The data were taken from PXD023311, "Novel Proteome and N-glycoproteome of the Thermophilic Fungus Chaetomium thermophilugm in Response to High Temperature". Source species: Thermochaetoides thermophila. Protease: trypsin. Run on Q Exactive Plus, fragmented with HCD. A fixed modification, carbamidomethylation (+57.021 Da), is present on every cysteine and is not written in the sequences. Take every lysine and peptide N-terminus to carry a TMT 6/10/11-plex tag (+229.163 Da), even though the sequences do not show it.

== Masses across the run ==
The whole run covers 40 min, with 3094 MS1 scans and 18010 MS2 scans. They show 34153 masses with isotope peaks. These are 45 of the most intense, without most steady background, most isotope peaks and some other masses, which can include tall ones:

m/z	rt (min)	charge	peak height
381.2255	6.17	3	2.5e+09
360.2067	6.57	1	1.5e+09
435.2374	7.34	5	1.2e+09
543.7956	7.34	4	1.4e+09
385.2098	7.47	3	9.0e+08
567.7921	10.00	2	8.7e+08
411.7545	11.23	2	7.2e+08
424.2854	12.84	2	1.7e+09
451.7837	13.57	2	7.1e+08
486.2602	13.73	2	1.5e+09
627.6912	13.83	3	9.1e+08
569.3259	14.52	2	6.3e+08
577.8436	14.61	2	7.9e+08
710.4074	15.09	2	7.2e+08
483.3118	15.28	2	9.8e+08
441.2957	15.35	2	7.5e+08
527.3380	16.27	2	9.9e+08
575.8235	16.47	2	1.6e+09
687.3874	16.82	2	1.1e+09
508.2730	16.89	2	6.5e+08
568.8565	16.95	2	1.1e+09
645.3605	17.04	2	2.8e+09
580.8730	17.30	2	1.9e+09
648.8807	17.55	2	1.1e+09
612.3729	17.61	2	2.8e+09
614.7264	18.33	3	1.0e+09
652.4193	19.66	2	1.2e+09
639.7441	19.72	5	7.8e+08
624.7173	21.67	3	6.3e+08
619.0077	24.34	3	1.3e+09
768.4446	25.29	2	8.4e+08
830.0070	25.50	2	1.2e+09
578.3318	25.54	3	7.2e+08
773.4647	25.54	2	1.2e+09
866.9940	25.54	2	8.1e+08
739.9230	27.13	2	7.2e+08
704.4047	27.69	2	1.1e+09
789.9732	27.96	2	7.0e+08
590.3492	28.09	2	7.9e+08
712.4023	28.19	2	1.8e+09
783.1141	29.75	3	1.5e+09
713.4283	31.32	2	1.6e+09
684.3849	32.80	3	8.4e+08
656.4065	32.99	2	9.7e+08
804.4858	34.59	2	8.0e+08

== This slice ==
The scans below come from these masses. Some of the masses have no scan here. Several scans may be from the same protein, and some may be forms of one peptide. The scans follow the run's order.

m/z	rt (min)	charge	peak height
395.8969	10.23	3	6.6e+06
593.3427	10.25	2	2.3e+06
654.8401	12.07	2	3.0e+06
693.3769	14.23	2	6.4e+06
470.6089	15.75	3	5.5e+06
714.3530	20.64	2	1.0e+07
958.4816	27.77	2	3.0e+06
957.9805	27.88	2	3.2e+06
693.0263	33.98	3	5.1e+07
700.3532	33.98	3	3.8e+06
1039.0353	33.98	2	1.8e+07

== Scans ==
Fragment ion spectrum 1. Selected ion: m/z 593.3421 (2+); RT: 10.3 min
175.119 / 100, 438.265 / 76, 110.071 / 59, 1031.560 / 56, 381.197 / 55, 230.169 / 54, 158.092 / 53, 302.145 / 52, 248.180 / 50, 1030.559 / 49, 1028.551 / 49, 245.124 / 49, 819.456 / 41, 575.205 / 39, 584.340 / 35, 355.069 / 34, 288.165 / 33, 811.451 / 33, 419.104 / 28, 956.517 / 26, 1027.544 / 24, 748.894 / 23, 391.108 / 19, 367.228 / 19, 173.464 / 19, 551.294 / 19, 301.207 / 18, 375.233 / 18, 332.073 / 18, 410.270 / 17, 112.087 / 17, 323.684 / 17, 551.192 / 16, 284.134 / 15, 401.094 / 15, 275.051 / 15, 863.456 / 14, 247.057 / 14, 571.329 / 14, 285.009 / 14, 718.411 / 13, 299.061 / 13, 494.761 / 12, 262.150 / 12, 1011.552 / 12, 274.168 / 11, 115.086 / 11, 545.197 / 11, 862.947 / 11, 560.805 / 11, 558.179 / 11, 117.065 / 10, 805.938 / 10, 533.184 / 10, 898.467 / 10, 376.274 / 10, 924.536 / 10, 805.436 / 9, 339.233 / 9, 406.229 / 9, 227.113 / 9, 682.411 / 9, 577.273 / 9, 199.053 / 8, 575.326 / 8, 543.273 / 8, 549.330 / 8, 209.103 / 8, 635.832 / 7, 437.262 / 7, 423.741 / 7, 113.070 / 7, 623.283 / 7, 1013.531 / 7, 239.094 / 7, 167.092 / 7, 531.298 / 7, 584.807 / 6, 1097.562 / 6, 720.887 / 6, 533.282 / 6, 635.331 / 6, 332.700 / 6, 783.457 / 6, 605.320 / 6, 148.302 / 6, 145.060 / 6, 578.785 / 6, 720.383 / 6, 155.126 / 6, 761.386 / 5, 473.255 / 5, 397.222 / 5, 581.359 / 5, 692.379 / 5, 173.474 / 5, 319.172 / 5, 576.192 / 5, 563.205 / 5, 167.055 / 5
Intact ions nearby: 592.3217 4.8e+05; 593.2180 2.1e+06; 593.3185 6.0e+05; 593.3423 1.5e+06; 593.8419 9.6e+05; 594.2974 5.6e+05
Ion assignments:
ion	m/z
y1 +R	175.119
y2 +S	262.150
y3 +I	375.233
y5 +TE	605.320
y6 +L	718.411
y7 +T	819.456
b1 +H	367.228
b3 +TL	581.359
b4 +T	682.411
b5 +E	811.451
b5^2	406.229
b6 +I	924.536
y1-17	158.092
y2-17	245.124
b4-18^2	332.700
b5-18^2	397.222
a1	339.233
a5	783.457
p-18^2	584.340
imm. H	110.071
imm. R-17	112.087
whole tag	230.169
Top hit: HTLTEISR (prob. 99%)
From: Nucleoporin SEH1 (SEH1, G0S450, Chaetomium thermophilum)

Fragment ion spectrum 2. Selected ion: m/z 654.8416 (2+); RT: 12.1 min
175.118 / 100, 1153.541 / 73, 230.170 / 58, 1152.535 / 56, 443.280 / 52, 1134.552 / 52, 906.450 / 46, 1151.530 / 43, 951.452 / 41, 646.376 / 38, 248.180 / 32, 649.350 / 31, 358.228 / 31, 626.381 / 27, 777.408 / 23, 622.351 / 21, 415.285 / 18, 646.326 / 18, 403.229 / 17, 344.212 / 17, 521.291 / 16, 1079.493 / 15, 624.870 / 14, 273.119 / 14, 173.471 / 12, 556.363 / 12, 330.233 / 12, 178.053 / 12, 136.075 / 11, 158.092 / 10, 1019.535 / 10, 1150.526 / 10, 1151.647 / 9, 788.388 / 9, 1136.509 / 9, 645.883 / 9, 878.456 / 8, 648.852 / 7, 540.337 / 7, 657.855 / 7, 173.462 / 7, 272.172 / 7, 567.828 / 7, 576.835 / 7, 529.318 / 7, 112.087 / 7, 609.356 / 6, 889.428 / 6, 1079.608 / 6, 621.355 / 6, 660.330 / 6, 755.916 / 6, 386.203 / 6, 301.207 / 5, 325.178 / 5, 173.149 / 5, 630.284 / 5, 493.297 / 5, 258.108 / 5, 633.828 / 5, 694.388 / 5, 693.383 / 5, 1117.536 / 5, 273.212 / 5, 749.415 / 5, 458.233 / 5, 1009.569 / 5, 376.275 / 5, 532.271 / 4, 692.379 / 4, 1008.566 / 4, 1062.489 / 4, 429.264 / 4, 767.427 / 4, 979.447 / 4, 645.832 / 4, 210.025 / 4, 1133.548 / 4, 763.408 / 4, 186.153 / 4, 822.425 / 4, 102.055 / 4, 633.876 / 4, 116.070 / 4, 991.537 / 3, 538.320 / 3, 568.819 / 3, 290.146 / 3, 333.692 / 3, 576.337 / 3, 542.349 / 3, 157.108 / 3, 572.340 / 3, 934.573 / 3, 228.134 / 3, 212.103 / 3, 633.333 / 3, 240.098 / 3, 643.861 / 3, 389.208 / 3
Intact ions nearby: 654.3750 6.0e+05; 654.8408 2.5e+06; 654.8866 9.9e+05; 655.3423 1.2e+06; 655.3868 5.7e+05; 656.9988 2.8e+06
Ion assignments:
ion	m/z
y1 +R	175.118
y2 +D	290.146
y3 +L	403.229
y4 +E	532.271
y5 +Q	660.330
y6 +Q	788.388
y7 +Y	951.452
b1 +Q	358.228
b2 +Y	521.291
b3 +Q	649.350
b4 +Q	777.408
b5 +E	906.450
b6 +L	1019.535
b7 +D	1134.552
y1-18	157.108
y1-17	158.092
y2-17	273.119
y3-17	386.203
b5-17	889.428
b7-17	1117.536
a1	330.233
a2	493.297
a3	621.355
a4	749.415
a5	878.456
a6	991.537
p-18^2	645.832
p-17^2	646.326
imm. E	102.055
imm. R-17	112.087
imm. Y	136.075
whole tag	230.170
Top hit: QYQQELDR (prob. 99%)
From: Nucleoporin NUP120 (NUP120, G0S0E7, Chaetomium thermophilum)

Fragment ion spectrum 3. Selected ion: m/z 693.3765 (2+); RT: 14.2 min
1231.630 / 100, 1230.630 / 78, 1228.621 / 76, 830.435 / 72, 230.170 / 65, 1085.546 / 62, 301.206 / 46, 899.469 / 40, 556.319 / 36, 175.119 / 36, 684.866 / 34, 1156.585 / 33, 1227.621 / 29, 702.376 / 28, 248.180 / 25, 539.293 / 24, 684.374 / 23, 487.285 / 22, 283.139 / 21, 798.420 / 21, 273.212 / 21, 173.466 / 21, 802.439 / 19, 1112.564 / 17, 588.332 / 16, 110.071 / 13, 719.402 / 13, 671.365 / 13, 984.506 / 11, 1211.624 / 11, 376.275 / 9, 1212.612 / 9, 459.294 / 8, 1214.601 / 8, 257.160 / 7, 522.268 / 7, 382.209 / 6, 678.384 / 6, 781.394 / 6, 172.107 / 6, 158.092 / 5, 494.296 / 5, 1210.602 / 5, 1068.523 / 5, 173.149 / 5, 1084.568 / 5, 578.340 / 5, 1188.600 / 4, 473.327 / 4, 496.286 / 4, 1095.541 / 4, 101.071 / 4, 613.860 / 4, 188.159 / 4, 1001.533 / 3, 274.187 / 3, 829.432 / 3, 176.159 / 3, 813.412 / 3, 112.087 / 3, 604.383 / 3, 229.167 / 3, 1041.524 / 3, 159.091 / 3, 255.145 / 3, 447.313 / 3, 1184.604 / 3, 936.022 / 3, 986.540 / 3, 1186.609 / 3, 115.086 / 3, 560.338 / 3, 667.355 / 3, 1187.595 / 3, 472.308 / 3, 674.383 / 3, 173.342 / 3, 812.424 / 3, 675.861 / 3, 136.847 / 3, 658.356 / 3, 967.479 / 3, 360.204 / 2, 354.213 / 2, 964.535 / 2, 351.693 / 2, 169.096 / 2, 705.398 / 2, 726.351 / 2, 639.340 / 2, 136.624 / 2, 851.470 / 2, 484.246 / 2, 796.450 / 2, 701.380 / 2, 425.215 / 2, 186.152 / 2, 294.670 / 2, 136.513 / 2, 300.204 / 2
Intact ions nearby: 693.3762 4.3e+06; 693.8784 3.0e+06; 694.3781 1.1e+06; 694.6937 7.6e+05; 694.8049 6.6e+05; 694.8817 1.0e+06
Ion assignments:
ion	m/z
y1 +R	175.119
y2 +V	274.187
y5 +PGQ	556.319
y6 +Q	684.374
y7 +N	798.420
y8 +T	899.469
y9 +W	1085.546
b1 +A	301.206
b2 +W	487.285
b3 +T	588.332
b4 +N	702.376
b5 +Q	830.435
b7 +PG	984.506
b8 +Q	1112.564
b9 +V	1211.624
y1-17	158.092
y2-17	257.160
y5-17	539.293
y6-17	667.355
y7-17	781.394
y9-17	1068.523
b5-18	812.424
b5-17	813.412
b7-17	967.479
b8-17	1095.541
a1	273.212
a2	459.294
a3	560.338
a4	674.383
a5	802.439
a8	1084.568
p-17^2	684.866
internal QPG	283.139
internal PGQV	382.209
imm. Q	101.071
imm. R-17	112.087
imm. W	159.091
whole tag	230.170
Top hit: AWTNQPGQVR (prob. 99%)
From: Nucleoporin SEH1 (SEH1, G0S450, Chaetomium thermophilum)

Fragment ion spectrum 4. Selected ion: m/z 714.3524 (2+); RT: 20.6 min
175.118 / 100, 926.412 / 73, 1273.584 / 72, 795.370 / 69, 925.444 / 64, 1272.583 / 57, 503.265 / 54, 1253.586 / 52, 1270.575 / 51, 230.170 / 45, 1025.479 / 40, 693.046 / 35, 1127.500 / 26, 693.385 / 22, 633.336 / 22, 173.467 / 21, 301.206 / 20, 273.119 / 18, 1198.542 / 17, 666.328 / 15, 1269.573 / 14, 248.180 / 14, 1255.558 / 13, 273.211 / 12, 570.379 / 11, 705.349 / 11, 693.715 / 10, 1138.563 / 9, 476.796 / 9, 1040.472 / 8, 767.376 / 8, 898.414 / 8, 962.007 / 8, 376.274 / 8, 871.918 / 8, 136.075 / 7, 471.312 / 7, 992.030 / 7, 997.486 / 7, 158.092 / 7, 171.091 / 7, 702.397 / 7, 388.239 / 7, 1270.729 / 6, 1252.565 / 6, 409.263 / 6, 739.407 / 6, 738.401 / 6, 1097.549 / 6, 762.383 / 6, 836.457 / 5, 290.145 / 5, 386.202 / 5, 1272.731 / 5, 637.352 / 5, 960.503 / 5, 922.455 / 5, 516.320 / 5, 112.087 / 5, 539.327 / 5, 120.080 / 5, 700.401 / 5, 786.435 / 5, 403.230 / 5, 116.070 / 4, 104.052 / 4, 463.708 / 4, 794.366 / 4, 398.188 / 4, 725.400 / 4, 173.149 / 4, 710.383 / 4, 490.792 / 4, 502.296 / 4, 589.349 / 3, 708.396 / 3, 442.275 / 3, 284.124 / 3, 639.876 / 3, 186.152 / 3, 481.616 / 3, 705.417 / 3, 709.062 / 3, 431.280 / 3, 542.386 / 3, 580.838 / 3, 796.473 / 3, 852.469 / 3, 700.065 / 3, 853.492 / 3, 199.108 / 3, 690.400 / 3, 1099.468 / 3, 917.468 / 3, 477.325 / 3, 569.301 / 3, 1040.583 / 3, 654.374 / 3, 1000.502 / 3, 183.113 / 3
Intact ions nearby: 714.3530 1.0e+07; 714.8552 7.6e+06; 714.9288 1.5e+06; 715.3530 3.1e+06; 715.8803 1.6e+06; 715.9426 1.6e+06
Ion assignments:
ion	m/z
y1 +R	175.118
y2 +D	290.145
y3 +I	403.230
y4 +V	502.296
y5 +M	633.336
y6 +E	762.383
y7 +Y	925.444
y8 +D	1040.472
y9 +S	1127.500
b1 +A	301.206
b2 +S	388.239
b3 +D	503.265
b4 +Y	666.328
b5 +E	795.370
b6 +M	926.412
b7 +V	1025.479
b8 +I	1138.563
b9 +D	1253.586
y1-17	158.092
y2-17	273.119
y3-17	386.202
a1	273.211
a5	767.376
a6	898.414
a7	997.486
p-18^2	705.349
imm. M	104.052
imm. R-17	112.087
imm. Y	136.075
whole tag	230.170
Top hit: ASDYEMVIDR (prob. 99%)
From: Replication protein A subunit (CTHT_0051760, G0SDH1, Chaetomium thermophilum)

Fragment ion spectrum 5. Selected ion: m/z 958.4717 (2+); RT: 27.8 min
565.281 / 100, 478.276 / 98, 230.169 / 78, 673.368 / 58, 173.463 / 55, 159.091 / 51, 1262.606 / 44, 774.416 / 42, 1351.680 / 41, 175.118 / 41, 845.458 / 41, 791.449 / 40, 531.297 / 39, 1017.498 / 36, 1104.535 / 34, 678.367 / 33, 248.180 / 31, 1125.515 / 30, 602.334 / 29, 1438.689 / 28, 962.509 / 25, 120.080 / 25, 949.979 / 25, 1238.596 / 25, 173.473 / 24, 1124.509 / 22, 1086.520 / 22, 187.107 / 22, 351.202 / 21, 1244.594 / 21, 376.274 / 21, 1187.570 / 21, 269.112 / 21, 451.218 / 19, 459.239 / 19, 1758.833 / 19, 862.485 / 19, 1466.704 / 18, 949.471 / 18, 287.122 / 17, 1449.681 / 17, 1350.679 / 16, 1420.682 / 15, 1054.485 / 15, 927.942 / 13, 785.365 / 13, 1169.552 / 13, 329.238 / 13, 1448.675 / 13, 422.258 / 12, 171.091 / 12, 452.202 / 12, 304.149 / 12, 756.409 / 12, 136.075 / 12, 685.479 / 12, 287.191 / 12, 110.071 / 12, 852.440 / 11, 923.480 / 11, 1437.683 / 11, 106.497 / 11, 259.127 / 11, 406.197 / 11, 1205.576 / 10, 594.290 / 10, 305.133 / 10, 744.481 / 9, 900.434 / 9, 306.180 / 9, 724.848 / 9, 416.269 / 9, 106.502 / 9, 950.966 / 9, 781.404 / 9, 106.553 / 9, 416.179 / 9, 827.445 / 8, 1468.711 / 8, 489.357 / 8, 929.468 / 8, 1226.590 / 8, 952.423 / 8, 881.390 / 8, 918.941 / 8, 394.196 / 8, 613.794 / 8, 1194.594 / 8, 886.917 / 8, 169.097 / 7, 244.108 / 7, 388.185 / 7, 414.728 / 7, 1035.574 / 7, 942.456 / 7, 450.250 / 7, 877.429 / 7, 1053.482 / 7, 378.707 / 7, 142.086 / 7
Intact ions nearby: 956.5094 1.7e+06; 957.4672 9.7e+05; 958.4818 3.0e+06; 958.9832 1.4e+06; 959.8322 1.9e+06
Ion assignments:
ion	m/z
y1 +R	175.118
y4 +GFV	478.276
y7 +CQD	881.390
y8 +A	952.423
y9 +T	1053.482
y10 +A	1124.509
y12 +II	1350.679
b1 +G	287.191
b2 +Y	450.250
b3 +D	565.281
b4 +I	678.367
b5 +I	791.449
b6 +A	862.485
b9 +TAC	1194.594
b11 +QD	1437.683
y13-17	1448.675
y13-17^2	724.848
a2	422.258
p-17^2	949.471
imm. F	120.080
imm. Y	136.075
whole tag	230.169
p-17^2 13C	949.979
y9 13C	1054.485
y10 13C	1125.515
y12 13C	1351.680
b11 13C	1438.689
y13-17 13C	1449.681
Top hit: GYDIIATACQDGFVR at M+1 (prob. 90%)
From: Nucleoporin SEH1 (SEH1, G0S450, Chaetomium thermophilum)

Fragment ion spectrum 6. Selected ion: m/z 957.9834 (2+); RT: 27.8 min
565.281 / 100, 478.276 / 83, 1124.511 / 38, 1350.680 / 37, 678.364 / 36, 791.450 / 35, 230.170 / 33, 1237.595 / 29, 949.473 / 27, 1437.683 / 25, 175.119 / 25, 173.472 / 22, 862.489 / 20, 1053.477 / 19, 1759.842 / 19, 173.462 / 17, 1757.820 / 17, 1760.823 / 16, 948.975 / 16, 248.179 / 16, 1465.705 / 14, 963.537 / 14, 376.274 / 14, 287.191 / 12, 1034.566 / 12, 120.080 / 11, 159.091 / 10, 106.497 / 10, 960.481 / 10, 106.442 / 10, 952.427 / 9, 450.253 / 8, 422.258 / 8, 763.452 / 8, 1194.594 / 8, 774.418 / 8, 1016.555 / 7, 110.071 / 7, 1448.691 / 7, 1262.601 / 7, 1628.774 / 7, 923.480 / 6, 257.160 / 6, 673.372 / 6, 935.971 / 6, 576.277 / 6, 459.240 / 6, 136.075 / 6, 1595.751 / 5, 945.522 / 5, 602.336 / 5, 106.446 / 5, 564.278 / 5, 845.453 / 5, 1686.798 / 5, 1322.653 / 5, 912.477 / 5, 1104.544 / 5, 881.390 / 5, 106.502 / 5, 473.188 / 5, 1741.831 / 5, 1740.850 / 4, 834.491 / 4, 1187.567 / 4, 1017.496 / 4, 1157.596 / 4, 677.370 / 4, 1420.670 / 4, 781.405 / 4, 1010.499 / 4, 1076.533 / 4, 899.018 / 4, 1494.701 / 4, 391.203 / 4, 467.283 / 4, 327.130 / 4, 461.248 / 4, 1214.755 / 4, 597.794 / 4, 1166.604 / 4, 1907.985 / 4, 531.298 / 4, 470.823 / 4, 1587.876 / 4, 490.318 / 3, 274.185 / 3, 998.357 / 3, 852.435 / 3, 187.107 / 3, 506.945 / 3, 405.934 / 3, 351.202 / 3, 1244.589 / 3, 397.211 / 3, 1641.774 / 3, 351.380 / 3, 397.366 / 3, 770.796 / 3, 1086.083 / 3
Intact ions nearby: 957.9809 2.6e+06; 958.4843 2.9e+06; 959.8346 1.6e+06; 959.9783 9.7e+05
Ion assignments:
ion	m/z
y1 +R	175.119
y2 +V	274.185
y4 +GF	478.276
y7 +CQD	881.390
y8 +A	952.427
y9 +T	1053.477
y10 +A	1124.511
y11 +I	1237.595
y12 +I	1350.680
y13 +D	1465.705
y14 +Y	1628.774
b1 +G	287.191
b2 +Y	450.253
b3 +D	565.281
b4 +I	678.364
b5 +I	791.450
b6 +A	862.489
b7 +T	963.537
b8 +A	1034.566
b9 +C	1194.594
b10 +Q	1322.653
b11 +D	1437.683
b12 +G	1494.701
b13 +F	1641.774
b14 +V	1740.850
y2-17	257.160
y4-17	461.248
y5-17	576.277
y13-17	1448.691
b7-18	945.522
b8-18	1016.555
a2	422.258
a5	763.452
a6	834.491
a9	1166.604
p-18^2	948.975
p-17^2	949.473
imm. F	120.080
imm. Y	136.075
whole tag	230.170
Top hit: GYDIIATACQDGFVR (prob. 99%)
From: Nucleoporin SEH1 (SEH1, G0S450, Chaetomium thermophilum)

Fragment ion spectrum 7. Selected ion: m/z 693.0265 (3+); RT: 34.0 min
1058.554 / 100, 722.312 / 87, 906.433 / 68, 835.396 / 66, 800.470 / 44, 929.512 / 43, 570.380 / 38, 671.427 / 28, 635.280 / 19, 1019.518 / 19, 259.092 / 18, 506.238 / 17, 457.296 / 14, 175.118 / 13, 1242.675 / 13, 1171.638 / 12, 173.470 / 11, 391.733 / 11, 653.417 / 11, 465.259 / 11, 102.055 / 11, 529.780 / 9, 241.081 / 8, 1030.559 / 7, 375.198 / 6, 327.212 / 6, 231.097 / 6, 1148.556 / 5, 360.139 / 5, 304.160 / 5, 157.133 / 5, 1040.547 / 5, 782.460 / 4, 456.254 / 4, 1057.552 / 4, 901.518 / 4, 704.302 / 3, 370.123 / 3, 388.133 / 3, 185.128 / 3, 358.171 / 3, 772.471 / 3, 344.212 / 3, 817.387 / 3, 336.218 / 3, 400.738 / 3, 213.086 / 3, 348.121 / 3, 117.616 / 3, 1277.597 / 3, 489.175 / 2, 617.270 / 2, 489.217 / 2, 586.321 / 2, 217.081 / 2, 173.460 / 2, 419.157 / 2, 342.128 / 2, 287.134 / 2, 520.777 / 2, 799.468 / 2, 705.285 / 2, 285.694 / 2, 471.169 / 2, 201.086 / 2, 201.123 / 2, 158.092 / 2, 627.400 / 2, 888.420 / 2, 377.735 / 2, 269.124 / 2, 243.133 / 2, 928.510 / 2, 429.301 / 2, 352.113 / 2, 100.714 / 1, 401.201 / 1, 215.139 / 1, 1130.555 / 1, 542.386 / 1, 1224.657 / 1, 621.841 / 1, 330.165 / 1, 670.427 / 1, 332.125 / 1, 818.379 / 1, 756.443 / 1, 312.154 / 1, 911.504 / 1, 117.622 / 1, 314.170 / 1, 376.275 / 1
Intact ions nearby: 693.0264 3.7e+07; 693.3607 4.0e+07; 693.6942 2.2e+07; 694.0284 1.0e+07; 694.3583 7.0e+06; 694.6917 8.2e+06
Ion assignments:
ion	m/z
y1 +R	175.118
y2 +E	304.160
y3 +A	375.198
y4 +M	506.238
y5 +E	635.280
y6 +S	722.312
y7 +I	835.396
y8 +A	906.433
y9 +L	1019.518
y10 +E	1148.556
y11 +E	1277.597
b1 +N	344.212
b2 +L	457.296
b3 +L	570.380
b4 +T	671.427
b5 +E	800.470
b6 +E	929.512
b7 +E	1058.554
b8 +L	1171.638
b9 +A	1242.675
y1-17	158.092
y2-17	287.134
y3-17	358.171
y5-18	617.270
y6-18	704.302
y6-17	705.285
y7-18	817.387
y8-18	888.420
y10-18	1130.555
b4-18	653.417
b5-18	782.460
b6-18	911.504
b7-18	1040.547
b9-18	1224.657
a2	429.301
a3	542.386
a5	772.471
a6	901.518
a7	1030.559
internal LA-28	157.133
internal LA	185.128
internal AE	201.086
internal IS	201.123
internal TE-18	213.086
internal LT	215.139
internal SE	217.081
internal TE	231.097
internal EE-18	241.081
internal EL	243.133
internal EE	259.092
internal ISE-18	312.154
internal ELA	314.170
internal ISE	330.165
internal EMA	332.125
internal TEE-18	342.128
internal SEM	348.121
internal TEE	360.139
internal EEE-18	370.123
internal EEE	388.133
internal AISE	401.201
internal SEMA	419.157
imm. E	102.055
Top hit: NLLTEEELAISEMAER (prob. 99%)
From: glutaryl-CoA dehydrogenase (ETF) (CTHT_0016680, G0S2B8, Chaetomium thermophilum)

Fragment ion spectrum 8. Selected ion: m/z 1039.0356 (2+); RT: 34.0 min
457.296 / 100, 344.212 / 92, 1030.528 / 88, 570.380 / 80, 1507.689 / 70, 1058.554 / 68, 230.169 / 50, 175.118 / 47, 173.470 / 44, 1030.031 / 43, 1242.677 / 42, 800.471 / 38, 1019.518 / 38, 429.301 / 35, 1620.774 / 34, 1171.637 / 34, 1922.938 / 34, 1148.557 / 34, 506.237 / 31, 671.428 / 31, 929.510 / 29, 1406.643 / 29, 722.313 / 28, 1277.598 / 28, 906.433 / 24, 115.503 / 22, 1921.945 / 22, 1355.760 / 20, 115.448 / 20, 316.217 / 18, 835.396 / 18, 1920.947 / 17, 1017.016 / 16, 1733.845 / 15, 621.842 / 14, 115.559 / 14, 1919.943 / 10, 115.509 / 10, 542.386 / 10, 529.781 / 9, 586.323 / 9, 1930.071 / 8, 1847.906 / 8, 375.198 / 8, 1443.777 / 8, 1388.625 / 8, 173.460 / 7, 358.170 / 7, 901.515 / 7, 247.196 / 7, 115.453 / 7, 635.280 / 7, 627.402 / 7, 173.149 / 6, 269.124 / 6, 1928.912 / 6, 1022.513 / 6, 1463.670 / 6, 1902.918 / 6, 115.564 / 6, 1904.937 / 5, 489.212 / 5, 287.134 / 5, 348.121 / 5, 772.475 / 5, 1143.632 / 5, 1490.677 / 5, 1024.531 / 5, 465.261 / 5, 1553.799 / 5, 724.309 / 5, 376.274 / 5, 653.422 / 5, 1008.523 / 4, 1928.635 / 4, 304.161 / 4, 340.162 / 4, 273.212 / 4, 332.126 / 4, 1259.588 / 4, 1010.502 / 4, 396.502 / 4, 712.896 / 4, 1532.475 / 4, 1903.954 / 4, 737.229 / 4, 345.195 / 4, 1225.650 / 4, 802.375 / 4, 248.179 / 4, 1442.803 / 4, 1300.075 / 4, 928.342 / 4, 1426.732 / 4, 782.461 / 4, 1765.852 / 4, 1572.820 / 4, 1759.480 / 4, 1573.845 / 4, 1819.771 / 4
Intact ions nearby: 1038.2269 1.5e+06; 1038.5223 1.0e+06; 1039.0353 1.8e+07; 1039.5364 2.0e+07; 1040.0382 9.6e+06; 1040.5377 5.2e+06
Same neutral mass as scan 7, at another charge and at about the same time. Recurring here: scan 7's y4, y5, y6, y7, y8, y9, y10 and y11.
Ion assignments:
ion	m/z
y1 +R	175.118
y2 +E	304.161
y3 +A	375.198
y4 +M	506.237
y5 +E	635.280
y6 +S	722.313
y7 +I	835.396
y8 +A	906.433
y9 +L	1019.518
y10 +E	1148.557
y11 +E	1277.598
y12 +E	1406.643
y13 +T	1507.689
y14 +L	1620.774
y15 +L	1733.845
b1 +N	344.212
b2 +L	457.296
b3 +L	570.380
b4 +T	671.428
b5 +E	800.471
b6 +E	929.510
b7 +E	1058.554
b8 +L	1171.637
b9 +A	1242.677
b10 +I	1355.760
b11 +S	1442.803
y2-17	287.134
y3-17	358.170
y4-17	489.212
y11-18	1259.588
y12-18	1388.625
y13-17	1490.677
y14-17^2	802.375
b4-18	653.422
b5-18	782.461
b9-17	1225.650
a1	316.217
a2	429.301
a3	542.386
a5	772.475
a6	901.515
p-18^2	1030.031
p-17^2	1030.528
internal EMA	332.126
internal SEM	348.121
whole tag	230.169
Top hit: NLLTEEELAISEMAER (prob. 99%)
From: glutaryl-CoA dehydrogenase (ETF) (CTHT_0016680, G0S2B8, Chaetomium thermophilum)

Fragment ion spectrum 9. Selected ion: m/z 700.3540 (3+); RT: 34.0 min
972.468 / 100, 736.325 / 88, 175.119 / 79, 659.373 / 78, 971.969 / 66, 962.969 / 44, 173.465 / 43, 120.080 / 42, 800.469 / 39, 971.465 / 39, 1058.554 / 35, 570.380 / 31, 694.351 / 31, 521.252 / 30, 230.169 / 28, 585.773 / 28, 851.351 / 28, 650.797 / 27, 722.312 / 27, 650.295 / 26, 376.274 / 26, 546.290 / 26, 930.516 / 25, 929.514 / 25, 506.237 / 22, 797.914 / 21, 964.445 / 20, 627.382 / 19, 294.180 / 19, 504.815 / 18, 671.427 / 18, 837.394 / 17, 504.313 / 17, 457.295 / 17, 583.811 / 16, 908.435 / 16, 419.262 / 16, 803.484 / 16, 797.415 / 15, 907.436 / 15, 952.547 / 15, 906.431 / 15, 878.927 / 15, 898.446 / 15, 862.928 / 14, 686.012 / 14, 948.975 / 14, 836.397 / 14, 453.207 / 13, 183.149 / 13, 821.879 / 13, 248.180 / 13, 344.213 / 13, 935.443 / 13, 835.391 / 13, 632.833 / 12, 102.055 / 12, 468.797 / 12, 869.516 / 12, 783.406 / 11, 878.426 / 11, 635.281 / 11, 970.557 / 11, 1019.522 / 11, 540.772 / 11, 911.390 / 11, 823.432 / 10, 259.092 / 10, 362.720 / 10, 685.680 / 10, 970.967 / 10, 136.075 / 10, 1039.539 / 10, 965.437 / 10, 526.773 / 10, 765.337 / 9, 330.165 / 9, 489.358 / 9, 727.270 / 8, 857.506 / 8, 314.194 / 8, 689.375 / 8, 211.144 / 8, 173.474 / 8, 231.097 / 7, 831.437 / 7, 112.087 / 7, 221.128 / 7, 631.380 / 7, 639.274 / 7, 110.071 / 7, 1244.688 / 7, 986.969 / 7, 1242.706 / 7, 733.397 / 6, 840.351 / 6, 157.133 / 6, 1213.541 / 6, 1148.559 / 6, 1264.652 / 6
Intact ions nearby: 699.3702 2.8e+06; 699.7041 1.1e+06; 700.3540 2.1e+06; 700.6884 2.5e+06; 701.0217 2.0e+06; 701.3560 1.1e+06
Relative to scan 7, the neutral mass is about 21.98 Da heavier. Shared peaks include that scan's b6, y1, y4, y5, y6, y7, y8 and y9. Moved by the same mass: scan 7's b9 to 1264.652.
Ion assignments:
ion	m/z
y1 +R	175.119
y4 +MAE	506.237
y5 +E	635.281
y6 +S	722.312
y7 +I	835.391
y8 +A	906.431
y9 +L	1019.522
y10^2 +E(na)	585.773
y11^2 +E	650.295
y13^2 +TE	765.337
y14^2 +L	821.879
y15^2 +L	878.426
b1 +N	344.213
b2 +L	457.295
b3 +L	570.380
b4 +T	671.427
b5 +E	800.469
b6 +E	929.514
b9 +E(na)LA	1264.652
p-18^3	694.351
internal ISE	330.165
imm. E	102.055
imm. R-17	112.087
whole tag	230.169
y11^2 13C	650.797
y7 13C	836.397
y15^2 13C	878.927
y8 13C	907.436
y8 13C2	908.435
b6 13C	930.516
Top hit: NLLTEEELAISEMAER plus a sodium ion in place of a proton (+21.982 Da), site not determined (prob. 90%)
From: glutaryl-CoA dehydrogenase (ETF) (CTHT_0016680, G0S2B8, Chaetomium thermophilum)

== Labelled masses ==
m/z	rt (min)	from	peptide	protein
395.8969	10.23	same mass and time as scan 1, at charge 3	HTLTEISR	SEH1
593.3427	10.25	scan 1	HTLTEISR	SEH1
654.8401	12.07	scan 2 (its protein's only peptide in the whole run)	QYQQELDR	NUP120 (rests on one peptide)
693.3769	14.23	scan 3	AWTNQPGQVR	SEH1
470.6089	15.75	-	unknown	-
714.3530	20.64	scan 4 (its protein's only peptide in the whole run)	ASDYEMVIDR	Replication protein A subunit (G0SDH1) (rests on one peptide)
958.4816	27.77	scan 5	GYDIIATACQDGFVR at M+1	SEH1
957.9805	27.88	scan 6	GYDIIATACQDGFVR	SEH1
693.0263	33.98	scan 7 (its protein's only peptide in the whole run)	NLLTEEELAISEMAER	glutaryl-CoA dehydrogenase (ETF) (G0S2B8) (rests on one peptide)
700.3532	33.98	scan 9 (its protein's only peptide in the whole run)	NLLTEEELAISEMAER, carrying a sodium ion in place of a proton (+21.982 Da) at an undetermined site	glutaryl-CoA dehydrogenase (ETF) (G0S2B8) (rests on one peptide)
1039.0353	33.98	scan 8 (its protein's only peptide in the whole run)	NLLTEEELAISEMAER	glutaryl-CoA dehydrogenase (ETF) (G0S2B8) (rests on one peptide)

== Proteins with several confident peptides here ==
- Scans 1, 3, 5 and 6: 3 peptides of Nucleoporin SEH1 (SEH1, G0S450, Chaetomium thermophilum). These scans cover residues 349-363 and 464-481 of its 538 residues.